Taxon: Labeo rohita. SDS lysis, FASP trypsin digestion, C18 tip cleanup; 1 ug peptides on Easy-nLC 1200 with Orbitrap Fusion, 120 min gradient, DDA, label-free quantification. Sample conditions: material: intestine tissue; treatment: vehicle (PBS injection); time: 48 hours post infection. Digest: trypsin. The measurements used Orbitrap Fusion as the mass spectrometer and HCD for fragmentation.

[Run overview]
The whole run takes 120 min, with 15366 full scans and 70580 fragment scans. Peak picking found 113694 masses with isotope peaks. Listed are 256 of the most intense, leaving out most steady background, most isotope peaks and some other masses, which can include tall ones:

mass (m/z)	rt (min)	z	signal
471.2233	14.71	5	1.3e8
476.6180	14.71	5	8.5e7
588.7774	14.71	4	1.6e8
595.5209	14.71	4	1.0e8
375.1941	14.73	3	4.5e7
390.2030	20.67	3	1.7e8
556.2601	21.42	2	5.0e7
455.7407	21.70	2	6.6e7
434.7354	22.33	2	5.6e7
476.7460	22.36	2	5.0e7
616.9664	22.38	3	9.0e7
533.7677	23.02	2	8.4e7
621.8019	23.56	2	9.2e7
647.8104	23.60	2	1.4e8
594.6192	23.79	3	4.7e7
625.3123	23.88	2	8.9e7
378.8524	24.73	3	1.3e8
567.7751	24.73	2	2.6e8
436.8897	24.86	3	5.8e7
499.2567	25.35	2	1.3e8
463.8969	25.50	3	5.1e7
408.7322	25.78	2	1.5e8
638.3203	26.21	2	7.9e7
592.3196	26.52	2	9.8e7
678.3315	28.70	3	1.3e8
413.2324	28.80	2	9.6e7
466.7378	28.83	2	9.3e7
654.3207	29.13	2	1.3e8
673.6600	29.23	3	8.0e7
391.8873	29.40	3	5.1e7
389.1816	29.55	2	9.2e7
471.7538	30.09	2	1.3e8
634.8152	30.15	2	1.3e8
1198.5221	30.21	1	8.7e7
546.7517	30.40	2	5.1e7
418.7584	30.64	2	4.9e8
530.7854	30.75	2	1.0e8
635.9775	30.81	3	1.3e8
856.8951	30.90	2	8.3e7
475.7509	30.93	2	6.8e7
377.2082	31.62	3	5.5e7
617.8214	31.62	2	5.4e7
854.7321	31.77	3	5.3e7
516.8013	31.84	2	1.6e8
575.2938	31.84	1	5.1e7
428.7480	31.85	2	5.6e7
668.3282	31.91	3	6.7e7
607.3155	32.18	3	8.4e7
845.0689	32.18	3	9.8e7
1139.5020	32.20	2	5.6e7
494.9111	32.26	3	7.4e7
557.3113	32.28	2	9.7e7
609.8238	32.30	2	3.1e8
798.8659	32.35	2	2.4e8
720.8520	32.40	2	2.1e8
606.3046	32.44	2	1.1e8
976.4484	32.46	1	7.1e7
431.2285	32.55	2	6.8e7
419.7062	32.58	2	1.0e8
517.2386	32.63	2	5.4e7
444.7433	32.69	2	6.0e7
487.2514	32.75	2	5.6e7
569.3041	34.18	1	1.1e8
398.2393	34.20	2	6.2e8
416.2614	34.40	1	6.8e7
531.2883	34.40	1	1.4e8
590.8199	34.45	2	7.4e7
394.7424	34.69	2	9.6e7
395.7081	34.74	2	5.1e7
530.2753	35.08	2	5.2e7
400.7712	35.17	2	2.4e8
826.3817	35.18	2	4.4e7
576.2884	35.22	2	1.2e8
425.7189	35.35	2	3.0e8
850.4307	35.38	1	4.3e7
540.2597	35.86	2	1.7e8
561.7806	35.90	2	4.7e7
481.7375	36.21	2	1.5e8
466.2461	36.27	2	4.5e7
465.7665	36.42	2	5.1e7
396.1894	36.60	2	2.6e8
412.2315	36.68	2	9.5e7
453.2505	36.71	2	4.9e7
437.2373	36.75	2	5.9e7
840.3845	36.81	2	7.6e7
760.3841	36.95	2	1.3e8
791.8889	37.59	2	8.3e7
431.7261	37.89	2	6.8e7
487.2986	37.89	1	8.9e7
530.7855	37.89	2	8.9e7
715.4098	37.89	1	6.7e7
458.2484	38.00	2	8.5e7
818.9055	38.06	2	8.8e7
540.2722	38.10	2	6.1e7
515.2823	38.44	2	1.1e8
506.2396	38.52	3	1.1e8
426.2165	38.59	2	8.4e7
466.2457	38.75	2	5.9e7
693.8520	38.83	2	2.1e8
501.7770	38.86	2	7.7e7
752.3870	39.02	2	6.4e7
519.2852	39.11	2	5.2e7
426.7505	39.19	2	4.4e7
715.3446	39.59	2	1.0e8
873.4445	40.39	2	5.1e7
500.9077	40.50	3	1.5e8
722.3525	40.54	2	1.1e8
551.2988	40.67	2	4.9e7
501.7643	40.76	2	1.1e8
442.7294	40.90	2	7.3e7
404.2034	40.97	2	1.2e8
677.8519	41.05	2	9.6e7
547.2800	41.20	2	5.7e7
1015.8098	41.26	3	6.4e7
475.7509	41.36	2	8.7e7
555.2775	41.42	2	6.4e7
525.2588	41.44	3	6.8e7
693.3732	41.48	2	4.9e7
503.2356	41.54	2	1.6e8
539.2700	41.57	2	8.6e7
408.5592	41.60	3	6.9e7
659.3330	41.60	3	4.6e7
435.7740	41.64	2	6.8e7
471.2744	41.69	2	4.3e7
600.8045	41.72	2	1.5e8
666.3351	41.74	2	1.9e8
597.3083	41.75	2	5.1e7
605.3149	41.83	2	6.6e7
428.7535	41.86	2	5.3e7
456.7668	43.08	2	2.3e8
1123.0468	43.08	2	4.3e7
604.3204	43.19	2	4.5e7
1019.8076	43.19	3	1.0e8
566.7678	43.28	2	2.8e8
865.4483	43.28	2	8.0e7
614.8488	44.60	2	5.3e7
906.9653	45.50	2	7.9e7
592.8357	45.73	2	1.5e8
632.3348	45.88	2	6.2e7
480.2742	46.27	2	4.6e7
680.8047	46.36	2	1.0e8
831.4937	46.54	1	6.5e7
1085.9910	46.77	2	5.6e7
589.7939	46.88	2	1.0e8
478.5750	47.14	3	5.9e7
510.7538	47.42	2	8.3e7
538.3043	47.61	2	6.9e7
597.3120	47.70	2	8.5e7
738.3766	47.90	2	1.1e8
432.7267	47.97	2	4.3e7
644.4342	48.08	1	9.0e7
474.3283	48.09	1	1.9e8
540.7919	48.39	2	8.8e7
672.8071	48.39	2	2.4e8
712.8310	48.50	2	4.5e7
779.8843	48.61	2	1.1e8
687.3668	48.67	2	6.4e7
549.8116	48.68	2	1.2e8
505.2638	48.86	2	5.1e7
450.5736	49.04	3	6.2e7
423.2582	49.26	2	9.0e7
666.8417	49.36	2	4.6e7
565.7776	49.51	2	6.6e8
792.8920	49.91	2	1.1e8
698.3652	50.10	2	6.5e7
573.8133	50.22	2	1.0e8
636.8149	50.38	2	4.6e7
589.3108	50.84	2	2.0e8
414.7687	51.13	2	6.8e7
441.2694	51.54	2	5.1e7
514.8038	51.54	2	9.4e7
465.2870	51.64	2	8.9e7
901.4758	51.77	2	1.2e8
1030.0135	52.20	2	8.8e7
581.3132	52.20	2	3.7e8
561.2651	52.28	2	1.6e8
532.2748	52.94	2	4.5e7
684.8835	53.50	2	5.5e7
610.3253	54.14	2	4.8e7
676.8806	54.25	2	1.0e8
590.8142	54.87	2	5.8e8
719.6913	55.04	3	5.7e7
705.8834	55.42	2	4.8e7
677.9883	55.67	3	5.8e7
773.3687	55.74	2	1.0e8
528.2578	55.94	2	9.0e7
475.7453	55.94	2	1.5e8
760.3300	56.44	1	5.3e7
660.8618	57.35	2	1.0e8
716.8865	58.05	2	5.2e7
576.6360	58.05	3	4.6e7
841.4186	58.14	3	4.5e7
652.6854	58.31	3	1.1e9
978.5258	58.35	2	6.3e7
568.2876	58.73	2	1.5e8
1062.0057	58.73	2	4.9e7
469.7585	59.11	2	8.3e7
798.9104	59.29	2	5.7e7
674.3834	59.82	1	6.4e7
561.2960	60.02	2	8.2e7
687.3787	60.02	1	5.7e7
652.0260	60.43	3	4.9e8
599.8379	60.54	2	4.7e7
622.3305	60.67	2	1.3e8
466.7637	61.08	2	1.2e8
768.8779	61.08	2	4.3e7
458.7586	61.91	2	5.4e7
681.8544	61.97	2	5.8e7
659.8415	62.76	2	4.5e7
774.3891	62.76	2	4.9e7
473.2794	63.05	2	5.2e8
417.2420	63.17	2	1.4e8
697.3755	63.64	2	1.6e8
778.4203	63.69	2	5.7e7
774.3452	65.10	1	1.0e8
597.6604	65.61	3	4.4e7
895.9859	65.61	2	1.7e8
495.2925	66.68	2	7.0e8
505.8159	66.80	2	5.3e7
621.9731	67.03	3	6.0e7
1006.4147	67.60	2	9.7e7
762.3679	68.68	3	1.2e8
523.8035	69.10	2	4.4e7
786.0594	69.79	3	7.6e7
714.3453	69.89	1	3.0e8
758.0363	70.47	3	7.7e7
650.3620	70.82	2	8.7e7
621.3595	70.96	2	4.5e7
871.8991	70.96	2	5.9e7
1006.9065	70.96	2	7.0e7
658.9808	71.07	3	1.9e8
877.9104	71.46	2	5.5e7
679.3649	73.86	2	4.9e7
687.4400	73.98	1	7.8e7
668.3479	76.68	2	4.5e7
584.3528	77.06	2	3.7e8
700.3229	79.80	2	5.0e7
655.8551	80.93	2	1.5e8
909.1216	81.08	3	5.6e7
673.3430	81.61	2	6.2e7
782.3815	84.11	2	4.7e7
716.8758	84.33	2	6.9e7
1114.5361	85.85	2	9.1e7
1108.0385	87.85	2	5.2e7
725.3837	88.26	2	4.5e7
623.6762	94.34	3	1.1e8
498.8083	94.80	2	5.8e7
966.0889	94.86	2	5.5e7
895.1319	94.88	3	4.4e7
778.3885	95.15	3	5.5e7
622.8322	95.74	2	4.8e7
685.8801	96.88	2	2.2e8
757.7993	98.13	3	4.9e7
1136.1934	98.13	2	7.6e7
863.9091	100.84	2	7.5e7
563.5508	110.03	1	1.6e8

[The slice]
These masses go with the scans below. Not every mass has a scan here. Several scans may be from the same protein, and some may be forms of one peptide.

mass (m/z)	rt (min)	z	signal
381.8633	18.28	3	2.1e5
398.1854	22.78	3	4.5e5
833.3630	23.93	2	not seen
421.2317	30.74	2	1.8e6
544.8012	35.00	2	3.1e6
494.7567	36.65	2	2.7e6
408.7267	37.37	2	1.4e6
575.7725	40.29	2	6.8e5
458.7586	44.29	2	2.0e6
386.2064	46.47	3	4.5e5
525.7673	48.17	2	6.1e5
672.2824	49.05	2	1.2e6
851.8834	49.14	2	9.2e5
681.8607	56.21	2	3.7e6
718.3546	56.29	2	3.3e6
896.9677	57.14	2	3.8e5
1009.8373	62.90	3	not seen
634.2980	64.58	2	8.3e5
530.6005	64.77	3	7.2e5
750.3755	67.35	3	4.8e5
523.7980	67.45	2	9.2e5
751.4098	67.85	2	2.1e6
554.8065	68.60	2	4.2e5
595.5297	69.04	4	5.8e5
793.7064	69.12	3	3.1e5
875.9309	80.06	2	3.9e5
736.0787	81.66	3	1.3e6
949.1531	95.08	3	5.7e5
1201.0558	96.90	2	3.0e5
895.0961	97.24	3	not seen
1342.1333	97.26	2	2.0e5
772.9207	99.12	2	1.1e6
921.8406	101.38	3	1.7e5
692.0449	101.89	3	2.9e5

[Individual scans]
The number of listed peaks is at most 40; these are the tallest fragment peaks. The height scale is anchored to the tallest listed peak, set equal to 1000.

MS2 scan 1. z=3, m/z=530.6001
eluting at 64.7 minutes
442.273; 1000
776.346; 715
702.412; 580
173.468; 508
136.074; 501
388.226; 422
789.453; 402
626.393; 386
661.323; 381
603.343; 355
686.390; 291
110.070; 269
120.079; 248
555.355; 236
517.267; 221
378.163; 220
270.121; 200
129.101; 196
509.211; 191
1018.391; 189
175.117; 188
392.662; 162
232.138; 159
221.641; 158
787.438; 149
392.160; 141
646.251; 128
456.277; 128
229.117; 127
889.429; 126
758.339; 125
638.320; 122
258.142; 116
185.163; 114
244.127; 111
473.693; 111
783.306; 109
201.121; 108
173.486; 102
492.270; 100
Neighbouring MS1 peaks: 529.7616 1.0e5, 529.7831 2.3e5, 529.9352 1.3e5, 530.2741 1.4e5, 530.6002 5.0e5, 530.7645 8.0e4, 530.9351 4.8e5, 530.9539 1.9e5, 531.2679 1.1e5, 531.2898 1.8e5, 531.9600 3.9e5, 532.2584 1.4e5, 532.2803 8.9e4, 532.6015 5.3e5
Marked peaks:
175.117: y1
232.138: y2
442.273: y4
221.641: y4²⁺
555.355: y5
626.393: y6
789.453: y7
492.270: y9²⁺
638.320: y11²⁺
646.251: b5-H2O
783.306: b6-H2O
392.160: b6-H2O²⁺
473.693: b7-H2O²⁺
1018.391: b8-NH3
509.211: b8-H2O²⁺
110.070: immonium H
136.074: immonium Y
What it could be:
  QWYEGHYAIPLGR (confidence 0.99)
Apparently also in the isolation window: KDIVFVIDGSEGVGR (3+, m/z 530.95): b2 244.127, y4 388.226, b4 456.277, y5 517.267, b5 603.343, y7 661.323, b6 702.412, y8 776.346, y9 889.429

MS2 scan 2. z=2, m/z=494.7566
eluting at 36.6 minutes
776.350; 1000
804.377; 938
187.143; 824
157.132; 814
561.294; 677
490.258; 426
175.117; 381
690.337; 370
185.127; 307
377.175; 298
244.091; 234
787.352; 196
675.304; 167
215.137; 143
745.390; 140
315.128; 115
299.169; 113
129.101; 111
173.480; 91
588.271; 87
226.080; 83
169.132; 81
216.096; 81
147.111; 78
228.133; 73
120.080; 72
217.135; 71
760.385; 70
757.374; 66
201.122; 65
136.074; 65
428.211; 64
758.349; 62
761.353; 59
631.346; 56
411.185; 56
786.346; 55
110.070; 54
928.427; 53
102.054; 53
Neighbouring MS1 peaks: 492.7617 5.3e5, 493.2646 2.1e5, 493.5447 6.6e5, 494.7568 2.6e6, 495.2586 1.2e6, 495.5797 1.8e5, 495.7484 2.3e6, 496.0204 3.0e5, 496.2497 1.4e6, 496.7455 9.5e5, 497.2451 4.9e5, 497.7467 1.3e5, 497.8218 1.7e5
Marked peaks:
175.117: y1
377.175: y3
490.258: y4
561.294: y5
690.337: y6
804.377: y7
185.127: b2
299.169: b3
428.211: b4
787.352: y7-NH3
411.185: b4-NH3
157.132: a2
201.122: LS internal
216.096: NE-CO internal
226.080: NE-H2O internal
228.133: LN internal
244.091: NE internal
315.128: NEA internal
102.054: immonium E
What it could be:
  ALNEALSDR (confidence 0.99)

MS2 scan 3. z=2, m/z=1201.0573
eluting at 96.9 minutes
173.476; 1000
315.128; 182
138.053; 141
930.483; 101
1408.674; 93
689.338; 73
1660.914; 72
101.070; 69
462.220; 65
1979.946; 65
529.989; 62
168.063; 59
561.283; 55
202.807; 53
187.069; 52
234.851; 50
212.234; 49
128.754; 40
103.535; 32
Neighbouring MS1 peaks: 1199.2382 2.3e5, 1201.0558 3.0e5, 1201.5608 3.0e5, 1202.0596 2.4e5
Marked peaks:
462.220: y4
561.283: y5
689.338: y6
930.483: y8
1408.674: y12
187.069: b2
315.128: b3
101.070: immonium Q
What it could be:
  DAQVDSTEFSDYILQQVEEGK (confidence 0.90)

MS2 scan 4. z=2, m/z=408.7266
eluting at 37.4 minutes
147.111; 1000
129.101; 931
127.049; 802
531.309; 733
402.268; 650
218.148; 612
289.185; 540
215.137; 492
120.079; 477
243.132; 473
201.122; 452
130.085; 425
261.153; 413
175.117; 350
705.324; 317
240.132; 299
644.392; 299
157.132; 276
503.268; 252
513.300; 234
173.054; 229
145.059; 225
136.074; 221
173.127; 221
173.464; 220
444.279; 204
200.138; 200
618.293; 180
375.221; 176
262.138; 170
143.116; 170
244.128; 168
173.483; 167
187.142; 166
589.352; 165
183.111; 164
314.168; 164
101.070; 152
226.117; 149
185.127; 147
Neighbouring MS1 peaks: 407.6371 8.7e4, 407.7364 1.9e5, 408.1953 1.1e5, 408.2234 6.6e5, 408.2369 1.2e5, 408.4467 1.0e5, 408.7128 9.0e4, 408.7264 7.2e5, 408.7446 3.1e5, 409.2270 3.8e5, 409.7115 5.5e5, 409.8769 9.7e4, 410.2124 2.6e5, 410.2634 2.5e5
Marked peaks:
147.111: y1
218.148: y2
289.185: y3
402.268: y4
531.309: y5
644.392: y6
173.054: b2
129.101: y1-H2O
130.085: y1-NH3
200.138: y2-H2O
201.122: y2-NH3
513.300: y5-H2O
145.059: a2
314.168: ELA internal
What it could be:
  GDLELAAK (confidence 0.99)

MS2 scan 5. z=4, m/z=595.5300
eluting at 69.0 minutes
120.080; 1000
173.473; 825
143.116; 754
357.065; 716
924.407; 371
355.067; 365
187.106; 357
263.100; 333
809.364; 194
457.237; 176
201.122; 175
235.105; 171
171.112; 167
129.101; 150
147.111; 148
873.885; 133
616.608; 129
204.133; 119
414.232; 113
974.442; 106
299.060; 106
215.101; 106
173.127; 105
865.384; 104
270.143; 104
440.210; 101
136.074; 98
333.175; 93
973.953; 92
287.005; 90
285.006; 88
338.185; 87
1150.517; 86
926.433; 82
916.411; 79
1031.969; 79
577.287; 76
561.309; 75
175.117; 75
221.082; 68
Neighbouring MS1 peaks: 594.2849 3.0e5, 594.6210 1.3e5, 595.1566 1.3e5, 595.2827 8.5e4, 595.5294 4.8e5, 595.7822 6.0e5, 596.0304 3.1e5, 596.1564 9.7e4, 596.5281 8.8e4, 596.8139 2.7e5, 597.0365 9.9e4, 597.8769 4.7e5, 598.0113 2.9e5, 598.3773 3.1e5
Marked peaks:
147.111: y1
204.133: y2
333.175: y3
338.185: y6²⁺
809.364: y14²⁺
873.885: y15²⁺
924.407: y16²⁺
616.608: y16³⁺
973.953: y17²⁺
171.112: b2
129.101: y1-H2O
187.106: y2-NH3
414.232: y4-H2O
143.116: a2
173.127: VT-CO internal
201.122: VT internal
215.101: DV internal
235.105: FD-CO internal
263.100: FD internal
120.080: immonium F
What it could be:
  GLFDVTEGC[Carbamidomethyl]HLSC[Carbamidomethyl]LDDKVEGK (confidence 0.99)

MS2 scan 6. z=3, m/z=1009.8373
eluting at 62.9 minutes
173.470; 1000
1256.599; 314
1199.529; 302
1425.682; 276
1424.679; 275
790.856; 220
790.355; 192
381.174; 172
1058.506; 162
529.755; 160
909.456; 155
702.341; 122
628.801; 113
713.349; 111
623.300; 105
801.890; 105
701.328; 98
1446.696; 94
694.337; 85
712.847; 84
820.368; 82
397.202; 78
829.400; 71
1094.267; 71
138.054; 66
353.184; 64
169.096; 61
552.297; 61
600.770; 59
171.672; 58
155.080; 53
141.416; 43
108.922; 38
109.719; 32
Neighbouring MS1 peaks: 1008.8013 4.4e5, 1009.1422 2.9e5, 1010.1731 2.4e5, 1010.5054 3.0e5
Marked peaks:
1058.506: y9
529.755: y9²⁺
1256.599: y11
628.801: y11²⁺
1424.679: y13
712.847: y13²⁺
909.456: b9
801.890: b16²⁺
381.174: DPAP internal
397.202: APVE internal
623.300: PPAVEE internal
713.349: y13²⁺ isotope
1425.682: y13 isotope
What it could be:
  KTDPAPVEAPPAVEEAPAPTPQTLEGEER with an M+1 precursor (confidence 0.60)

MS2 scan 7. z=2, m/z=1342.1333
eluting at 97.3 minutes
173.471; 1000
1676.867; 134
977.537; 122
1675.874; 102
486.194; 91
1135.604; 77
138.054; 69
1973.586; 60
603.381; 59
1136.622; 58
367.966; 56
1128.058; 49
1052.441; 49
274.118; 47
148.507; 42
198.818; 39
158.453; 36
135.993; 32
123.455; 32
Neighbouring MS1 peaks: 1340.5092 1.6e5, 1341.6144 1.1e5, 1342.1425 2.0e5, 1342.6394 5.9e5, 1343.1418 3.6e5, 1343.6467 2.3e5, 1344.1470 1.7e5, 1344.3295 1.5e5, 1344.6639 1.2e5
Marked peaks:
603.381: y5
977.537: y8
1135.604: y10
1675.874: y15
1676.867: y15 isotope
What it could be:
  GFC[Carbamidomethyl]ASPSWDPVTGWGTPNYPVFLK (confidence 0.60)

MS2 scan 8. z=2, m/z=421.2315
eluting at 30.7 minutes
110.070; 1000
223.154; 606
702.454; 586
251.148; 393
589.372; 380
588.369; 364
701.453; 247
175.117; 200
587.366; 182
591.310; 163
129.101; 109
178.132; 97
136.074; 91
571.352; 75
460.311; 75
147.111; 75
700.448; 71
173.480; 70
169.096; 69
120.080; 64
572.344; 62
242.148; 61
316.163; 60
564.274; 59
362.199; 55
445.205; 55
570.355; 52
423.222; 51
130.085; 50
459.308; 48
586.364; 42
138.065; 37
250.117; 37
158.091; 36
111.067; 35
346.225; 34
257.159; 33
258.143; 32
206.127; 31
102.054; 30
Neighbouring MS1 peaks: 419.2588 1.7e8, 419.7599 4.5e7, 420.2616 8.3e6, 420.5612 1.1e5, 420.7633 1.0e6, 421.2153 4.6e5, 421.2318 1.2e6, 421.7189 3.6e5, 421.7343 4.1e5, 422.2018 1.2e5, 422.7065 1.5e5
Marked peaks:
147.111: y1
423.222: y3
591.310: y5
251.148: b2
129.101: y1-H2O
130.085: y1-NH3
258.143: y2-H2O
223.154: a2
169.096: PA internal
316.163: PAF internal
445.205: PAFE internal
102.054: immonium E
110.070: immonium H
120.080: immonium F
What it could be:
  HLPAFEK (confidence 0.90)

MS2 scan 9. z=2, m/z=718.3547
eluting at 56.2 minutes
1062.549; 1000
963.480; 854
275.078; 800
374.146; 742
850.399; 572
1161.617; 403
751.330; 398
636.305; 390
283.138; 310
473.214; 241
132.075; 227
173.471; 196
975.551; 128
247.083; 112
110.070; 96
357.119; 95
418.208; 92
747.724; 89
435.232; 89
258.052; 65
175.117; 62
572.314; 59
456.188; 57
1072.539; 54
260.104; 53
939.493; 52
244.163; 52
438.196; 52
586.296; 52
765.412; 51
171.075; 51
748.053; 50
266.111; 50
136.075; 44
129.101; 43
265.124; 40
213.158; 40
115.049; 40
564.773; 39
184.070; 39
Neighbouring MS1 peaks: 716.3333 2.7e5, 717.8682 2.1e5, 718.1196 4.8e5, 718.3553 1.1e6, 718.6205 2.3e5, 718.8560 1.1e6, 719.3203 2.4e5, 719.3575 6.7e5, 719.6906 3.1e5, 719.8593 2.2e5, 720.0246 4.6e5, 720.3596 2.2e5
Marked peaks:
175.117: y1
435.232: y3
636.305: y5
751.330: y6
850.399: y7
963.480: y8
1062.549: y9
1161.617: y10
275.078: b2
374.146: b3
473.214: b4
586.296: b5
418.208: y3-NH3
258.052: b2-NH3
357.119: b3-NH3
456.188: b4-NH3
247.083: a2
213.158: VL internal
260.104: C[Carbamidomethyl]V internal
136.075: immonium Y
What it could be:
  NC[Carbamidomethyl]VVLVDSNPYR (confidence 0.99)

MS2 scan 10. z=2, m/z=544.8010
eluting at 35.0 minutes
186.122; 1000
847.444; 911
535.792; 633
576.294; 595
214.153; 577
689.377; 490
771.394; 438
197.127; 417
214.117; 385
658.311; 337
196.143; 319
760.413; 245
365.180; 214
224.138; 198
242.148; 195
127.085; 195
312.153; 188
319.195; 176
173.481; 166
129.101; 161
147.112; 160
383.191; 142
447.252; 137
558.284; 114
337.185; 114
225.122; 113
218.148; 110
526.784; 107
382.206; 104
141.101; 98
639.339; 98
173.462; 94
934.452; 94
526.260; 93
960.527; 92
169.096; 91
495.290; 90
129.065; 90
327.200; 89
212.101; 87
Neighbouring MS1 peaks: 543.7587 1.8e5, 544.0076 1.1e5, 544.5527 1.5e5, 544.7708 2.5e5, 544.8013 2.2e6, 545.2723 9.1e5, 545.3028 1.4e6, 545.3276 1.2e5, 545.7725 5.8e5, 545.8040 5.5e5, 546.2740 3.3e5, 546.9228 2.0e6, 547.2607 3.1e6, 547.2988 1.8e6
Marked peaks:
147.112: y1
218.148: y2
319.195: y3
447.252: y4
576.294: y5
689.377: y6
760.413: y7
847.444: y8
960.527: y9
242.148: b2
129.101: y1-H2O
558.284: y5-H2O
224.138: b2-H2O
225.122: b2-NH3
312.153: b3-NH3
382.206: b4-H2O
383.191: b4-NH3
495.290: b5-H2O
214.153: a2
535.792: p-H2O²⁺
What it could be:
  QLSAIEQTAK (confidence 0.99)

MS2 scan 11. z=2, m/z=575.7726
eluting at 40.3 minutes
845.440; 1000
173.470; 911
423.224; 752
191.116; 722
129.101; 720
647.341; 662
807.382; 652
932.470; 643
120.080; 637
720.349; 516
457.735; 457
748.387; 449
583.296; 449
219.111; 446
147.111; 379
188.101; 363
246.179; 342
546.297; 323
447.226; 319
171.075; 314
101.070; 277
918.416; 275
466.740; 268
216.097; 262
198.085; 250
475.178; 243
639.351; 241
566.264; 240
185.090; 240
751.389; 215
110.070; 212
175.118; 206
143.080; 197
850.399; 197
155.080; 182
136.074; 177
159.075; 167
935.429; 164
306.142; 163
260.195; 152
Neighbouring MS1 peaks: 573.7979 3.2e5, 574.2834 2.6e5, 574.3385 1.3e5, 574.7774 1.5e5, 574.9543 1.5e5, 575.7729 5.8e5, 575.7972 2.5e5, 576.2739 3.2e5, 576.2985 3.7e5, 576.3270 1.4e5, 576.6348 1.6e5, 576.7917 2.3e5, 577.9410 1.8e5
Marked peaks:
147.111: y1
246.179: y2
720.349: y6
807.382: y7
216.097: b2
129.101: y1-H2O
918.416: y8-NH3
198.085: b2-H2O
188.101: a2
475.178: PDFD internal
101.070: immonium Q
120.080: immonium F
What it could be:
  NTQSPDFDVK (confidence 0.99)
Apparently also in the isolation window: AFSPTTVNTGR (2+, m/z 575.80): y1 175.118, b2 219.111, b3 306.142, y4 447.226, y5 546.297, y6 647.341, y7 748.387, y8 845.440, y9 932.470

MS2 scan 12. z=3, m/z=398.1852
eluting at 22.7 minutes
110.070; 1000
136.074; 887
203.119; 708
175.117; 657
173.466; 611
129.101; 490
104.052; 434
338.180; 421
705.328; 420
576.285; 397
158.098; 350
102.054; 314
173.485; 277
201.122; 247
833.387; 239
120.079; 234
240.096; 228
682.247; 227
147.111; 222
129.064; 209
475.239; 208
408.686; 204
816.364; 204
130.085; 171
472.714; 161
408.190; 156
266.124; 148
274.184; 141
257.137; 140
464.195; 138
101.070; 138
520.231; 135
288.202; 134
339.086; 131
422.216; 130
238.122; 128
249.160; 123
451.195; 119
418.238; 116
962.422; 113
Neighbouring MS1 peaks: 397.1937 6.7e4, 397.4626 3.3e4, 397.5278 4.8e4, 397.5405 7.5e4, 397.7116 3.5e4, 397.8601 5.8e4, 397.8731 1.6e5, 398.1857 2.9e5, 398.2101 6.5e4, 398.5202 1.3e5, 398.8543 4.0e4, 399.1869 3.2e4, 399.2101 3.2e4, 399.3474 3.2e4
Marked peaks:
175.117: y1
338.180: y2
475.239: y3
238.122: y3²⁺
576.285: y4
705.328: y5
833.387: y6
962.422: y7
816.364: y6-NH3
408.190: y6-H2O²⁺
408.686: y6-NH3²⁺
472.714: y7-H2O²⁺
203.119: a2
101.070: immonium Q
102.054: immonium E
104.052: immonium M
110.070: immonium H
136.074: immonium Y
What it could be:
  MVEQETHYR (confidence 0.99)

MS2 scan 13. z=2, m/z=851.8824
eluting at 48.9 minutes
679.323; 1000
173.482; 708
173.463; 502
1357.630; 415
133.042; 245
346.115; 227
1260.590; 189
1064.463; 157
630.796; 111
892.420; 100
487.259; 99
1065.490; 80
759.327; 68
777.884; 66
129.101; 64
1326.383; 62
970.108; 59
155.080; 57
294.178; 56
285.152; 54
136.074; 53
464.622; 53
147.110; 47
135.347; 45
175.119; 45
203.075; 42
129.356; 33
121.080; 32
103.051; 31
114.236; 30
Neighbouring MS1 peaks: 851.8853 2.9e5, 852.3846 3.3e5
Marked peaks:
175.119: y1
487.259: y4
892.420: y8
1064.463: y10
1260.590: y12
630.796: y12²⁺
1357.630: y13
679.323: y13²⁺
346.115: b3
294.178: PPV internal
133.042: immonium C(cam)
What it could be:
  NAC[Carbamidomethyl]PPVGDSFGNPTNR (confidence 0.90)

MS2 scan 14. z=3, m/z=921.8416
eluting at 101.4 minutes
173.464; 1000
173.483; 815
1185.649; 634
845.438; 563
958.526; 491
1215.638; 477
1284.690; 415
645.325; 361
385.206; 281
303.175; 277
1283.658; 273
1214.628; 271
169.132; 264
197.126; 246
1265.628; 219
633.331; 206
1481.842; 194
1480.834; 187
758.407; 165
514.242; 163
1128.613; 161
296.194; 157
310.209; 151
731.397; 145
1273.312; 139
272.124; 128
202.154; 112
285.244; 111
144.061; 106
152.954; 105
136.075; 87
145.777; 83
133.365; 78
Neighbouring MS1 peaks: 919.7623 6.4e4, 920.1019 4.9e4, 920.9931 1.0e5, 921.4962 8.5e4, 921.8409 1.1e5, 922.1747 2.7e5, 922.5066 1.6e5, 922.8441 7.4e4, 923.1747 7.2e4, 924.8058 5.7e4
Marked peaks:
303.175: y2
645.325: y5
758.407: y6
845.438: y7
958.526: y8
1185.649: y11
1480.834: y14
310.209: b3
1283.658: b13
1265.628: b13-H2O
296.194: PVV internal
385.206: STPV internal
1481.842: y14 isotope
What it could be:
  IPVPWVSGTSASTPVVGGILSLINDQR (confidence 0.90)

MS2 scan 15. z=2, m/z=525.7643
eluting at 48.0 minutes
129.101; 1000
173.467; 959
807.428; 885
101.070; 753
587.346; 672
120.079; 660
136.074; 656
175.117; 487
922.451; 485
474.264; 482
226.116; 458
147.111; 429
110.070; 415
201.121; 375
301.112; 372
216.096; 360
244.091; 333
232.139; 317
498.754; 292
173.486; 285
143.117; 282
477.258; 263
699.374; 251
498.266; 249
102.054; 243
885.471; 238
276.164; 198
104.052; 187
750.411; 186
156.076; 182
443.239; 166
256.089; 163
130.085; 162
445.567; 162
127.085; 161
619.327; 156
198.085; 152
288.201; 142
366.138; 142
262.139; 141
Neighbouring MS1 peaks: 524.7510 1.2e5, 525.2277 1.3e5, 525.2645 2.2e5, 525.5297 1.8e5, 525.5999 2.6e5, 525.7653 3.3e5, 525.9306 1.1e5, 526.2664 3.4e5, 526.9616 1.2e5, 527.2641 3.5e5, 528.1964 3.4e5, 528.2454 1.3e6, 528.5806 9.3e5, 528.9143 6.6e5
Marked peaks:
175.117: y1
232.139: y2
474.264: y4
587.346: y5
750.411: y6
807.428: y7
922.451: y8
244.091: b2
301.112: b3
101.070: a1
216.096: a2
102.054: immonium E
136.074: immonium Y
What it could be:
  [Carbamidomethyl]-ADGYILEGR (confidence 0.85)

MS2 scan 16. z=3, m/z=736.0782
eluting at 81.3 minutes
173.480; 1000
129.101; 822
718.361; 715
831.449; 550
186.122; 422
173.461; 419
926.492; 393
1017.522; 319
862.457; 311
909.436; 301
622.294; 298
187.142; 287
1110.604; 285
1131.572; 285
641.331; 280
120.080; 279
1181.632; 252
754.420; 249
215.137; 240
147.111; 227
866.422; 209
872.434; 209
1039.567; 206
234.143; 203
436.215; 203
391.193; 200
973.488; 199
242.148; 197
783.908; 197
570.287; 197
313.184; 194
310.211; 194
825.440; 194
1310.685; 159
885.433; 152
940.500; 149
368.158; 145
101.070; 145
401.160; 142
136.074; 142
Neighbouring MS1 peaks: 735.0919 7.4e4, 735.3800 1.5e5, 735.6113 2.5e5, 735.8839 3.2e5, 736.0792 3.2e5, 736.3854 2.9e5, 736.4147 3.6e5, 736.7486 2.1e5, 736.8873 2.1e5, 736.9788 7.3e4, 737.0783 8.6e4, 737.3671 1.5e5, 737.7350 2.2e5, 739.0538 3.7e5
Marked peaks:
147.111: y1
570.287: y5
641.331: y6
754.420: y7
825.440: y8
926.492: y9
1039.567: y10
1110.604: y11
1310.685: y13
783.908: y16²⁺
215.137: b2
129.101: y1-H2O
831.449: y17-H2O²⁺
310.211: b3-H2O
187.142: a2
242.148: AIG internal
313.184: LQA internal
101.070: immonium Q
What it could be:
  ITLQAIGAQEAALTAIAAHTNK (confidence 0.90)

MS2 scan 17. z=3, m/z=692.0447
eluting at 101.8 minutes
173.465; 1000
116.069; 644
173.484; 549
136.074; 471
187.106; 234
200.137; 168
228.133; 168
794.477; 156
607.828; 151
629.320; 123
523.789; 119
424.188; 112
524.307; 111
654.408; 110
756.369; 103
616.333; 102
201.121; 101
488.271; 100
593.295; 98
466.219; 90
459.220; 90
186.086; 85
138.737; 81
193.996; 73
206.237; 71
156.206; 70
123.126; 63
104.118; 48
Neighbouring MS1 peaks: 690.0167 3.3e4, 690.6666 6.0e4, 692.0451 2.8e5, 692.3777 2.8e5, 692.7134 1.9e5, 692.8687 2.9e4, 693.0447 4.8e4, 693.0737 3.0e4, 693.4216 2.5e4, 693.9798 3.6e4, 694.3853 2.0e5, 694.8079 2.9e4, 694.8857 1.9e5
Marked peaks:
116.069: y1
187.106: y2
616.333: y19³⁺
228.133: b2
654.408: b6
524.307: b5-NH3
794.477: b8-H2O
200.137: a2
136.074: immonium Y
What it could be:
  QVISLLSAYANAVGLGTTQAP (confidence 0.60)

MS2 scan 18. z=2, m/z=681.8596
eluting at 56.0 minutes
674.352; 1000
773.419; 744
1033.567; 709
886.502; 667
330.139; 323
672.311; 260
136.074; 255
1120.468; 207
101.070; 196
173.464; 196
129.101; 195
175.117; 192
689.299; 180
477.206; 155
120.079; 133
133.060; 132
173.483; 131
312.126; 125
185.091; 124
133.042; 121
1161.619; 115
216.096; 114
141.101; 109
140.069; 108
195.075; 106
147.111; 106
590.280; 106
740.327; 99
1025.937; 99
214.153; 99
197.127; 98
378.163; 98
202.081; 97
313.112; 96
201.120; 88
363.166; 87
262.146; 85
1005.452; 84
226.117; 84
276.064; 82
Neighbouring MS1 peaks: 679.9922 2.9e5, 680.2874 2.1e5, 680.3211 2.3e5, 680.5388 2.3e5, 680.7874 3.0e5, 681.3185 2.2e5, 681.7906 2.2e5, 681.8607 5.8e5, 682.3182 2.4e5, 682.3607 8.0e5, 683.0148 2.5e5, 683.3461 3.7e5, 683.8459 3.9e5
Marked peaks:
175.117: y1
262.146: y2
674.352: y6
773.419: y7
886.502: y8
1033.567: y9
1161.619: y10
202.081: b2
330.139: b3
477.206: b4
590.280: b5
312.126: b3-H2O
313.112: b3-NH3
201.120: LS internal
216.096: SQ internal
101.070: immonium Q
120.079: immonium F
What it could be:
  NSQFLVGNQLSR (confidence 0.99)

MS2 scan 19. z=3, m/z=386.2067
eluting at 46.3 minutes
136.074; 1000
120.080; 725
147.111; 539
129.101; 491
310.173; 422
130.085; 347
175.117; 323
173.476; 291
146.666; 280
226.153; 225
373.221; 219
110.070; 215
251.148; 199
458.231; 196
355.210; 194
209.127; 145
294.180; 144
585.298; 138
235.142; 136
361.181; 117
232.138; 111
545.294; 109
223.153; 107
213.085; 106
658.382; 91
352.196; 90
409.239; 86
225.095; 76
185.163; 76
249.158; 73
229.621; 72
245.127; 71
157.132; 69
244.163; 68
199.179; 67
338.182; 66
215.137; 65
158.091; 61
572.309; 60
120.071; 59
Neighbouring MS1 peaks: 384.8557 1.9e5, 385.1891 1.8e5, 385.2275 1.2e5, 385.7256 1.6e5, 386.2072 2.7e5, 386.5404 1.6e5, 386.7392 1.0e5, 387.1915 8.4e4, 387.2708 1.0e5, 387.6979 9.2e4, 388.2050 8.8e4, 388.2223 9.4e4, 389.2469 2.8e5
Marked peaks:
147.111: y1
310.173: y2
409.239: y3
572.309: y4
226.153: b2
373.221: b3
585.298: b5
129.101: y1-H2O
130.085: y1-NH3
209.127: b2-NH3
355.210: b3-H2O
213.085: PD internal
245.127: PF internal
120.080: immonium F
136.074: immonium Y
What it could be:
  KPFPDYVYK (confidence 0.99)

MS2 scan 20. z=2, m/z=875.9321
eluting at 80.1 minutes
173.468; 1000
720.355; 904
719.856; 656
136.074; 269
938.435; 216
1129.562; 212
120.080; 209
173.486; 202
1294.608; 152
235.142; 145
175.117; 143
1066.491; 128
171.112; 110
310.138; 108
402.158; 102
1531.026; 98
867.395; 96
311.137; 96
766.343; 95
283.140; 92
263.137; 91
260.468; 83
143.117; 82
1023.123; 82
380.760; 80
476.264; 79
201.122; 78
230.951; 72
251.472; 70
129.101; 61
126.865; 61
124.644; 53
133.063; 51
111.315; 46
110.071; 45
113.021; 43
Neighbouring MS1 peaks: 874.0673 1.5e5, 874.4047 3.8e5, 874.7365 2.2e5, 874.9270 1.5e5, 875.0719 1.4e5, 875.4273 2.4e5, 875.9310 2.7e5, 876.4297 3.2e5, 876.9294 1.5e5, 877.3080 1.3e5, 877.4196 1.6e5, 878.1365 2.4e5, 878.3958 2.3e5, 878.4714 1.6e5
Marked peaks:
476.264: y4
867.395: y7
938.435: y8
1066.491: y9
1294.608: y11
171.112: b2
129.101: y1-H2O
143.117: a2
402.158: SAQD internal
120.080: immonium F
What it could be:
  VASAQDLQAFEDELSK (confidence 0.90)

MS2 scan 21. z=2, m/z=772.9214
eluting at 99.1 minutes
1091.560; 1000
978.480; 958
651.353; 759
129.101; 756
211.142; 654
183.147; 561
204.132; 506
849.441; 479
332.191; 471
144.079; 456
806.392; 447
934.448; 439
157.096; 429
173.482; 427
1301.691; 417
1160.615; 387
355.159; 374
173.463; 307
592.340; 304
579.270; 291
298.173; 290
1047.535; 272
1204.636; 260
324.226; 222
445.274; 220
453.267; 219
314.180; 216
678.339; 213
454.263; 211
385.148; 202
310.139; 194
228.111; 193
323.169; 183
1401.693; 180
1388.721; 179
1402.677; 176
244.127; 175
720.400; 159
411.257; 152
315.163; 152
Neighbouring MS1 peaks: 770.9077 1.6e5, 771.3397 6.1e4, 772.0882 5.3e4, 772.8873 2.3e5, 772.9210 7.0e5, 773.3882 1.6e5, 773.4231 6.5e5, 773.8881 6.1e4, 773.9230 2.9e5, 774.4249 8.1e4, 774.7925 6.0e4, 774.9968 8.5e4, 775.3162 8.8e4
Marked peaks:
204.132: y2
332.191: y3
445.274: y4
592.340: y5
720.400: y6
849.441: y7
978.480: y8
1091.560: y9
1204.636: y10
1301.691: y11
651.353: y11²⁺
1388.721: y12
157.096: b1
244.127: b2
454.263: b4
314.180: y3-H2O
315.163: y3-NH3
323.169: b3-H2O
129.101: a1
183.147: PL-CO internal
211.142: PL internal
298.173: SPL internal
324.226: PLL internal
411.257: SPLL internal
453.267: PLLE internal
What it could be:
  [Carbamyl]-ISPLLEEQFLQGK (confidence 0.90)

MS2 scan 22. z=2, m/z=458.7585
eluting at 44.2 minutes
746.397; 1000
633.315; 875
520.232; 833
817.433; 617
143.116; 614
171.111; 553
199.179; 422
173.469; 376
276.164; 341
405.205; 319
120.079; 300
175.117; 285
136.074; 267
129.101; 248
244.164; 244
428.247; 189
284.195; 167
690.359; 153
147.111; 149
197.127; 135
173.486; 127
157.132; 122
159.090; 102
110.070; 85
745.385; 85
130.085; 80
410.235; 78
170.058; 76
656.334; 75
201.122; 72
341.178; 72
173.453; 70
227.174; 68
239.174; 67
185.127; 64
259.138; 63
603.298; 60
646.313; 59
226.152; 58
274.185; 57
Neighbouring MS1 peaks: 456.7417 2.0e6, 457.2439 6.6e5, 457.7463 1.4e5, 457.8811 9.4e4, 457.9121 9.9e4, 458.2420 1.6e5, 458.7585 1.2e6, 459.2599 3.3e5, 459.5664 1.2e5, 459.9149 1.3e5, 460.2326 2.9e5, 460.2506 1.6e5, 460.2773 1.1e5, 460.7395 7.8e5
Marked peaks:
175.117: y1
276.164: y2
405.205: y3
520.232: y4
633.315: y5
746.397: y6
817.433: y7
171.111: b2
284.195: b3
259.138: y2-NH3
143.116: a2
157.132: AL-CO internal
185.127: AL internal
199.179: LI-CO internal
227.174: LI internal
What it could be:
  VALIDETR (confidence 0.99)

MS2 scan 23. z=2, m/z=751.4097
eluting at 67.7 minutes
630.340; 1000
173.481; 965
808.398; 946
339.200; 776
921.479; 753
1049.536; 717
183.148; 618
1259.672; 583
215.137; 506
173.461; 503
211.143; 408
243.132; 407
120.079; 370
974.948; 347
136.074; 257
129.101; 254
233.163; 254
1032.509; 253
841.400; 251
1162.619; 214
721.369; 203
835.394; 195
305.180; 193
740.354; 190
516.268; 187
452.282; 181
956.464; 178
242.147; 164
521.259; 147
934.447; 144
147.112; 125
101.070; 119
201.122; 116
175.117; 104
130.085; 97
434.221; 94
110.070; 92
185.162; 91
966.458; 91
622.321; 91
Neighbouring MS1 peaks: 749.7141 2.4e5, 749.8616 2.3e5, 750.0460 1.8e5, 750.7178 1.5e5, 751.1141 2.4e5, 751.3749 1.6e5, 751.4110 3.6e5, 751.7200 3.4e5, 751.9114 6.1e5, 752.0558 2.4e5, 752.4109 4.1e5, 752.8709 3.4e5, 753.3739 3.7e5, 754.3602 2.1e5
Marked peaks:
147.112: y1
305.180: y3
434.221: y4
521.259: y5
721.369: y7
808.398: y8
921.479: y9
1049.536: y10
1162.619: y11
1259.672: y12
630.340: y12²⁺
243.132: b2
129.101: y1-H2O
130.085: y1-NH3
1032.509: y10-NH3
516.268: y10-H2O²⁺
215.137: a2
183.148: PL-CO internal
201.122: IS internal
211.143: PL internal
242.147: LQ internal
339.200: PLQ internal
452.282: PLQI internal
101.070: immonium Q
What it could be:
  IEPLQISSLSEASK (confidence 0.99)

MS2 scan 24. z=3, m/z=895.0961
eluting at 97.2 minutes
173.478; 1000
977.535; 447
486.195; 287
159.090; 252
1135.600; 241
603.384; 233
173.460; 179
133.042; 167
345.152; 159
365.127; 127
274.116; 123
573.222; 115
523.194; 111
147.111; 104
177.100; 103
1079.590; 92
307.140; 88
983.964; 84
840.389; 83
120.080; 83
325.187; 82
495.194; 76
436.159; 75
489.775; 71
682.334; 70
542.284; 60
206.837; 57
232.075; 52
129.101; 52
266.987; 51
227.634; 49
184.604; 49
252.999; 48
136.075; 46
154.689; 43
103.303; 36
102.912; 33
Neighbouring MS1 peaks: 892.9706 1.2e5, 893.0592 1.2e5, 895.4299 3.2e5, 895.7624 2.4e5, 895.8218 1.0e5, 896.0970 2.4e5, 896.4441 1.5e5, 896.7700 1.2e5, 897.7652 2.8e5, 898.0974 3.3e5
Marked peaks:
147.111: y1
603.384: y5
977.535: y8
1135.600: y10
365.127: b3
436.159: b4
523.194: b5
129.101: y1-H2O
177.100: a2
495.194: a5
345.152: TGW internal
486.195: PSWD internal
120.080: immonium F
133.042: immonium C(cam)
136.075: immonium Y
159.090: immonium W
What it could be:
  GFC[Carbamidomethyl]ASPSWDPVTGWGTPNYPVFLK (confidence 0.90)

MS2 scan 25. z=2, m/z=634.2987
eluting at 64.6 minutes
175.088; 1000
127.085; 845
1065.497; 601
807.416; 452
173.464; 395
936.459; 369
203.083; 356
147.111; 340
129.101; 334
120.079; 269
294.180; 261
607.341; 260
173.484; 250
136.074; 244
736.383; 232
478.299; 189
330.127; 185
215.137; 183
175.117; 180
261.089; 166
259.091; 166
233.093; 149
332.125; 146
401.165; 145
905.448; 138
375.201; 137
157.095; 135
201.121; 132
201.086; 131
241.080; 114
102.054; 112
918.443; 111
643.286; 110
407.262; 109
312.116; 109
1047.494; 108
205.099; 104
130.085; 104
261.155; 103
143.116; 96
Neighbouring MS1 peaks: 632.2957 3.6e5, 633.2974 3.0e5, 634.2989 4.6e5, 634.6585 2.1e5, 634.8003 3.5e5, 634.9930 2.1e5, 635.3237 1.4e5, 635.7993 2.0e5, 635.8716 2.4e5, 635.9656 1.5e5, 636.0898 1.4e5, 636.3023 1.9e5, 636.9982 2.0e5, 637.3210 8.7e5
Marked peaks:
147.111: y1
294.180: y2
407.262: y3
478.299: y4
607.341: y5
736.383: y6
807.416: y7
936.459: y8
1065.497: y9
203.083: b2
332.125: b3
129.101: y1-H2O
130.085: y1-NH3
918.443: y8-H2O
1047.494: y9-H2O
175.088: a2
201.086: EA internal
233.093: ME-CO internal
241.080: EE-H2O internal
259.091: EE internal
261.089: ME internal
261.155: LF internal
312.116: EEA-H2O internal
330.127: EEA internal
401.165: AEEA internal
102.054: immonium E
120.079: immonium F
What it could be:
  AMEEAEEALFK (confidence 0.99)

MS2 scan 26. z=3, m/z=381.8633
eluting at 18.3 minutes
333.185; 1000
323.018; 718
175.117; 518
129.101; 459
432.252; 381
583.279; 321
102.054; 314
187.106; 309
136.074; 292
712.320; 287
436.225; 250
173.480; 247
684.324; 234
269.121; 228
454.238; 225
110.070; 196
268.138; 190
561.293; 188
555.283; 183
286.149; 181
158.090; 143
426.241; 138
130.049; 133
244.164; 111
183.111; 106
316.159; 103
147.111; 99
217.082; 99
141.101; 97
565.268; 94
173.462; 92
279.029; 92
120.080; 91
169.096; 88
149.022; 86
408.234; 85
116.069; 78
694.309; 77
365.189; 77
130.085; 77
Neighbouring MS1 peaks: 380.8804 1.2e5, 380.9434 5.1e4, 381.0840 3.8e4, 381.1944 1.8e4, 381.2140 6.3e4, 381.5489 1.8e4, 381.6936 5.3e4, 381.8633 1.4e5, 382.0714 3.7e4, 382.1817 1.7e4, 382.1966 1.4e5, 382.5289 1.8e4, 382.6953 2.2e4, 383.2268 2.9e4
Marked peaks:
175.117: y1
333.185: y3
432.252: y4
561.293: y5
286.149: b2
454.238: b4
583.279: b5
712.320: b6
158.090: y1-NH3
316.159: y3-NH3
268.138: b2-H2O
269.121: b2-NH3
365.189: b3-H2O
436.225: b4-H2O
565.268: b5-H2O
694.309: b6-H2O
102.054: a1
426.241: a4
555.283: a5
684.324: a6
141.101: PA-CO internal
169.096: PA internal
187.106: VS internal
What it could be:
  ERPAEEVSAR (confidence 0.99)

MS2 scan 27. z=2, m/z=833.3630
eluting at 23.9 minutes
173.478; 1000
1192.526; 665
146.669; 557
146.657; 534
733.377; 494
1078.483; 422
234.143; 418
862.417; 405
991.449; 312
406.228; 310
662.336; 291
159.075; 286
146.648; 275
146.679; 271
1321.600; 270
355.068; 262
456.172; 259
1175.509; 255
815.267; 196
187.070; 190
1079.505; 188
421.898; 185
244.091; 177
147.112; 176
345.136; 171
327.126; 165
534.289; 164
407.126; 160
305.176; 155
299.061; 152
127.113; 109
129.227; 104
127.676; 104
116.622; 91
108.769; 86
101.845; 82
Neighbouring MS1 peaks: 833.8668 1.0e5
Marked peaks:
147.112: y1
234.143: y2
305.176: y3
406.228: y4
534.289: y5
662.336: y6
733.377: y7
862.417: y8
991.449: y9
1078.483: y10
1192.526: y11
1321.600: y12
187.070: b2
244.091: b3
345.136: b4
1175.509: y11-NH3
327.126: b4-H2O
456.172: b5-H2O
159.075: a2
What it could be:
  DAGTENSEEAQQTASK (confidence 0.99)

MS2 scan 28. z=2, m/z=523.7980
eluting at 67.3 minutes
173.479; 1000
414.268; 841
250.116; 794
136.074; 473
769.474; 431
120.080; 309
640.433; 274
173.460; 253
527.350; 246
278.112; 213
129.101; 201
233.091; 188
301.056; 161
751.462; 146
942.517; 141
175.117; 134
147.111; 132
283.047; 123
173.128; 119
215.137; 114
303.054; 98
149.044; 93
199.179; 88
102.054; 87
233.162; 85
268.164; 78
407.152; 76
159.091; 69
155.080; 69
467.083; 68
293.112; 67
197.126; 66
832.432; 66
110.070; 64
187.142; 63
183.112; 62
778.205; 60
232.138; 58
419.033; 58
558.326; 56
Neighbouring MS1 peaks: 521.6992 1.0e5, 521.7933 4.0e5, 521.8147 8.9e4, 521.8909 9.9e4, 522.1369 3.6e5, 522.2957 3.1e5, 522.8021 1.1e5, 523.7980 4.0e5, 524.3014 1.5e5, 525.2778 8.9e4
Marked peaks:
147.111: y1
414.268: y4
527.350: y5
640.433: y6
769.474: y7
278.112: b2
407.152: b3
129.101: y1-H2O
751.462: y7-H2O
250.116: a2
155.080: PG internal
268.164: LPG internal
293.112: YE internal
102.054: immonium E
136.074: immonium Y
What it could be:
  NYEILPGLK (confidence 0.99)

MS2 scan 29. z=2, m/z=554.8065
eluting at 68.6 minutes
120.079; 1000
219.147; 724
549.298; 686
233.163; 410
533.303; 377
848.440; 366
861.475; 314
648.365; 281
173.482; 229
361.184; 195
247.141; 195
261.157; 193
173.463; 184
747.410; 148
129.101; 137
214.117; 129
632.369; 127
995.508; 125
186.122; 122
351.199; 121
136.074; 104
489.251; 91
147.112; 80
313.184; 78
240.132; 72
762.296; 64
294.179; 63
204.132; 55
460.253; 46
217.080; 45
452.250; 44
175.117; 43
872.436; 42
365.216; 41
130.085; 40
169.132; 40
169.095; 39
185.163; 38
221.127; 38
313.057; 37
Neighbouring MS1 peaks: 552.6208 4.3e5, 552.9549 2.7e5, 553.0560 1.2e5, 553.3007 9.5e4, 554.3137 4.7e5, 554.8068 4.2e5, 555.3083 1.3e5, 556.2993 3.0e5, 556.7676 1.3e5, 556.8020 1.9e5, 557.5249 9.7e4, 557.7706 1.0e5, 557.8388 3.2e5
Marked peaks:
147.112: y1
294.179: y2
365.216: y3
533.303: y5
632.369: y6
848.440: y8
995.508: y9
261.157: b2
129.101: y1-H2O
130.085: y1-NH3
489.251: y9-H2O²⁺
233.163: a2
169.095: PA internal
217.080: TD internal
240.132: PAA internal
120.079: immonium F
What it could be:
  IFTDVPAAFK (confidence 0.99)
Apparently also in the isolation window: FVNVVPTFGK (2+, m/z 554.31): y2 204.132, b2 247.141, y3 351.199, b3 361.184, b4 460.253, y5 549.298, y6 648.365, y8 861.475

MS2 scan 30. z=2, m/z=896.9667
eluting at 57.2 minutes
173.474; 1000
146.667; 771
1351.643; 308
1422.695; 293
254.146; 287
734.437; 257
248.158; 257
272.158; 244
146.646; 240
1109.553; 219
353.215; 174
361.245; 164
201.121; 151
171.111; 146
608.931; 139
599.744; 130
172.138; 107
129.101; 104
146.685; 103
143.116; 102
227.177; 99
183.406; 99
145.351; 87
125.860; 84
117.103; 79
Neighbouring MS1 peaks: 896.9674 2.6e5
Marked peaks:
248.158: y2
361.245: y3
734.437: y6
1109.553: y9
1351.643: y11
1422.695: y12
171.111: b2
272.158: b3
129.101: y1-H2O
254.146: b3-H2O
353.215: b4-H2O
143.116: a2
201.121: VT internal
What it could be:
  AVTVANQTNC[Carbamidomethyl]PLYITK (confidence 0.99)

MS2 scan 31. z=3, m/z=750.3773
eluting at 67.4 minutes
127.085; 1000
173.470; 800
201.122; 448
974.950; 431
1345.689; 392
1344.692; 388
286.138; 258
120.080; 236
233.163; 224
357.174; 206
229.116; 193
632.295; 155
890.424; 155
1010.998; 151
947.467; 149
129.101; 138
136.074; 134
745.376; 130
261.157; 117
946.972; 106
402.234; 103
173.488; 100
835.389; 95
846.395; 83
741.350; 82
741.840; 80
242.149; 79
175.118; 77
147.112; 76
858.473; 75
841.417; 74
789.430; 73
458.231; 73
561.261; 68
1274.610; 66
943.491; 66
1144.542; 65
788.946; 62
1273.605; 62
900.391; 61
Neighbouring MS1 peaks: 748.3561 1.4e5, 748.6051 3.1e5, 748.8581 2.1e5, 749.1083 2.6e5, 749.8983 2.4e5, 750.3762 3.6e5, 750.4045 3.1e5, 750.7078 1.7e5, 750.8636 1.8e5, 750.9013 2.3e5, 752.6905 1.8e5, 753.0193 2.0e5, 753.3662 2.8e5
Marked peaks:
175.118: y1
561.261: y4
632.295: y5
745.376: y6
858.473: y7
1144.542: y10
1273.605: y11
741.350: y13²⁺
890.424: y16²⁺
946.972: y17²⁺
1010.998: y19²⁺
229.116: b2
286.138: b3
357.174: b4
846.395: y15-NH3²⁺
201.122: a2
242.149: LGA internal
947.467: y17²⁺ isotope
1274.610: y11 isotope
What it could be:
  DLGAIAQVHAENGDIIAEEQR (confidence 0.99)

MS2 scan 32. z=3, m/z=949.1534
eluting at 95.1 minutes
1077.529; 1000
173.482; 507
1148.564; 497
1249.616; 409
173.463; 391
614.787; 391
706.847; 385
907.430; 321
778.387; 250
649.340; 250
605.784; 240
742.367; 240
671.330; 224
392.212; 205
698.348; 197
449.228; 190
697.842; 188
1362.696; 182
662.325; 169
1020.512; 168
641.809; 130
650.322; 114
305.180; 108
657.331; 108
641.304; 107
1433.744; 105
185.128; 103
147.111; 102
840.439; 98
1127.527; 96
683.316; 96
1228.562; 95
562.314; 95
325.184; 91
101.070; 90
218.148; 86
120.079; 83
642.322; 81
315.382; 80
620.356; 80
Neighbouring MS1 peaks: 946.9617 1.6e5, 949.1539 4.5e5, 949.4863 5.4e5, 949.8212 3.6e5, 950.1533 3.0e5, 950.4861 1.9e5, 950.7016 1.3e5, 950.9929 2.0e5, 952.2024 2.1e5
Marked peaks:
147.111: y1
218.148: y2
305.180: y3
392.212: y4
449.228: y5
562.314: y6
649.340: y7
325.184: y7²⁺
778.387: y8
907.430: y9
1020.512: y10
1077.529: y11
1148.564: y12
1249.616: y13
1362.696: y14
1433.744: y15
185.128: b2
1127.527: b10
1228.562: b11
614.787: b11²⁺
671.330: b12²⁺
706.847: b13²⁺
742.367: b14²⁺
605.784: b11-H2O²⁺
662.325: b12-H2O²⁺
697.842: b13-H2O²⁺
698.348: b13-NH3²⁺
840.439: b16-H2O²⁺
101.070: immonium Q
What it could be:
  LAQQDKAEQDTLAALTAGLEESLGSSAK (confidence 0.99)

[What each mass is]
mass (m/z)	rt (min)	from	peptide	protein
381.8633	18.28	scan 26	ERPAEEVSAR	MICOS complex subunit MIC60 (A0A498MV71)
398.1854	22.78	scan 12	MVEQETHYR	MICOS complex subunit MIC60 (A0A498MV71)
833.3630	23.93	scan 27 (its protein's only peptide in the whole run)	DAGTENSEEAQQTASK	Serine threonine-phosphatase 2A 56 kDa regulatory subunit delta isoform (A0A498MHL4) (rests on one peptide)
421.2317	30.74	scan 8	HLPAFEK	Glutathione S-transferase (A0ABQ8M3H3)
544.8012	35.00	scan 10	QLSAIEQTAK	Glutathione S-transferase (A0ABQ8M3H3)
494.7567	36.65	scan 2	ALNEALSDR	MICOS complex subunit MIC60 (A0A498MV71)
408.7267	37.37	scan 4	GDLELAAK	MICOS complex subunit MIC60 (A0A498MV71)
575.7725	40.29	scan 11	NTQSPDFDVK	Unconventional myosin-VIIa (A0A498NUD1)
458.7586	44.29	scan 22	VALIDETR	MICOS complex subunit MIC60 (A0A498MV71)
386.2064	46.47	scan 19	KPFPDYVYK	Dihydropyrimidinase-related protein 2 (A0A498MSN4)
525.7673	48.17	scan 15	[Carbamidomethyl]-ADGYILEGR	40S ribosomal protein S8 (A0ABQ8MXK3)
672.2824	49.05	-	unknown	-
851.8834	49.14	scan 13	NAC[Carbamidomethyl]PPVGDSFGNPTNR	Glutathione peroxidase (A0A498LWG8)
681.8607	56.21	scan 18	NSQFLVGNQLSR	Glutathione S-transferase (A0ABQ8M3H3)
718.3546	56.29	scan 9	NC[Carbamidomethyl]VVLVDSNPYR	40S ribosomal protein S8 (A0ABQ8MXK3)
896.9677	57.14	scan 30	AVTVANQTNC[Carbamidomethyl]PLYITK	a variant or close relative of Dihydropyrimidinase-related protein 2 (A0A498MSN4)
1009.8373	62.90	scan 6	KTDPAPVEAPPAVEEAPAPTPQTLEGEER with an M+1 precursor (uncertain)	MICOS complex subunit MIC60 (A0A498MV71), if the peptide is right
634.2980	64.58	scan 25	AMEEAEEALFK	MICOS complex subunit MIC60 (A0A498MV71)
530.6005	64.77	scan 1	QWYEGHYAIPLGR	a variant or close relative of 40S ribosomal protein S8 (A0ABQ8MXK3)
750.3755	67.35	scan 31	DLGAIAQVHAENGDIIAEEQR	Dihydropyrimidinase-related protein 2 (A0A498MSN4)
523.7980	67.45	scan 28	NYEILPGLK	Glutathione peroxidase (A0A498LWG8)
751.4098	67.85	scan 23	IEPLQISSLSEASK	MICOS complex subunit MIC60 (A0A498MV71)
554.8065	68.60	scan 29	IFTDVPAAFK	Unconventional myosin-VIIa (A0A498NUD1)
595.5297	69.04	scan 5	GLFDVTEGC[Carbamidomethyl]HLSC[Carbamidomethyl]LDDKVEGK	Tripeptidyl-peptidase 1 (A0ABQ8LUW3)
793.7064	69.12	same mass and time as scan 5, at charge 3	GLFDVTEGC[Carbamidomethyl]HLSC[Carbamidomethyl]LDDKVEGK	Tripeptidyl-peptidase 1 (A0ABQ8LUW3)
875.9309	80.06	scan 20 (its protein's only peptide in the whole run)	VASAQDLQAFEDELSK	Phospholipase A-2-activating protein (A0A498NVE1) (rests on one peptide)
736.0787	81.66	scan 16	ITLQAIGAQEAALTAIAAHTNK	MICOS complex subunit MIC60 (A0A498MV71)
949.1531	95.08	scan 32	LAQQDKAEQDTLAALTAGLEESLGSSAK	MICOS complex subunit MIC60 (A0A498MV71)
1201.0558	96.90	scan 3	DAQVDSTEFSDYILQQVEEGK	peptidylprolyl isomerase (A0ABQ8LQD6)
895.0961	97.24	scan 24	GFC[Carbamidomethyl]ASPSWDPVTGWGTPNYPVFLK	Tripeptidyl-peptidase 1 (A0ABQ8LUW3)
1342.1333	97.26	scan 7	GFC[Carbamidomethyl]ASPSWDPVTGWGTPNYPVFLK (uncertain)	Tripeptidyl-peptidase 1 (A0ABQ8LUW3), if the peptide is right
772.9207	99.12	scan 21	[Carbamyl]-ISPLLEEQFLQGK	40S ribosomal protein S8 (A0ABQ8MXK3)
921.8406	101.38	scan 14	IPVPWVSGTSASTPVVGGILSLINDQR	Tripeptidyl-peptidase 1 (A0ABQ8LUW3)
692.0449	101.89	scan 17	QVISLLSAYANAVGLGTTQAP (uncertain)	MICOS complex subunit MIC60 (A0A498MV71), if the peptide is right

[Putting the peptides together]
- Scans 1, 9, 15 and 21: 4 peptides of 40S ribosomal protein S8 (H4Q32_004103, A0ABQ8MXK3) or of its close relatives.
- Scans 2, 4, 12, 16, 22, 23, 25, 26 and 32: 9 peptides of MICOS complex subunit MIC60 (ROHU_022571, A0A498MV71). These scans cover residues 625-638, 687-746, 766-774, 777-787, 1002-1010, 1130-1137 and 1186-1193 of its 1241 residues. Scans 6 and 17 may belong here too.
- Scans 5, 14 and 24: 3 peptides of Tripeptidyl-peptidase 1 (H4Q32_011152, A0ABQ8LUW3). These scans cover residues 427-453 and 475-519 of its 523 residues. Scan 7 may belong here too.
- Scans 8, 10 and 18: 3 peptides of Glutathione S-transferase (H4Q32_008764, A0ABQ8M3H3). These scans cover residues 120-129, 132-138 and 142-153 of its 249 residues.
- Scans 11 and 29: 2 peptides of Unconventional myosin-VIIa (ROHU_014286, A0A498NUD1). These scans cover residues 122-131 and 193-202 of its 830 residues.
- Scans 13 and 28: 2 peptides of Glutathione peroxidase (ROHU_029530, A0A498LWG8). These scans cover residues 35-43 and 77-92 of its 147 residues.
- Scans 19, 30 and 31: 3 peptides of Dihydropyrimidinase-related protein 2 (ROHU_007441, A0A498MSN4) or of its close relatives.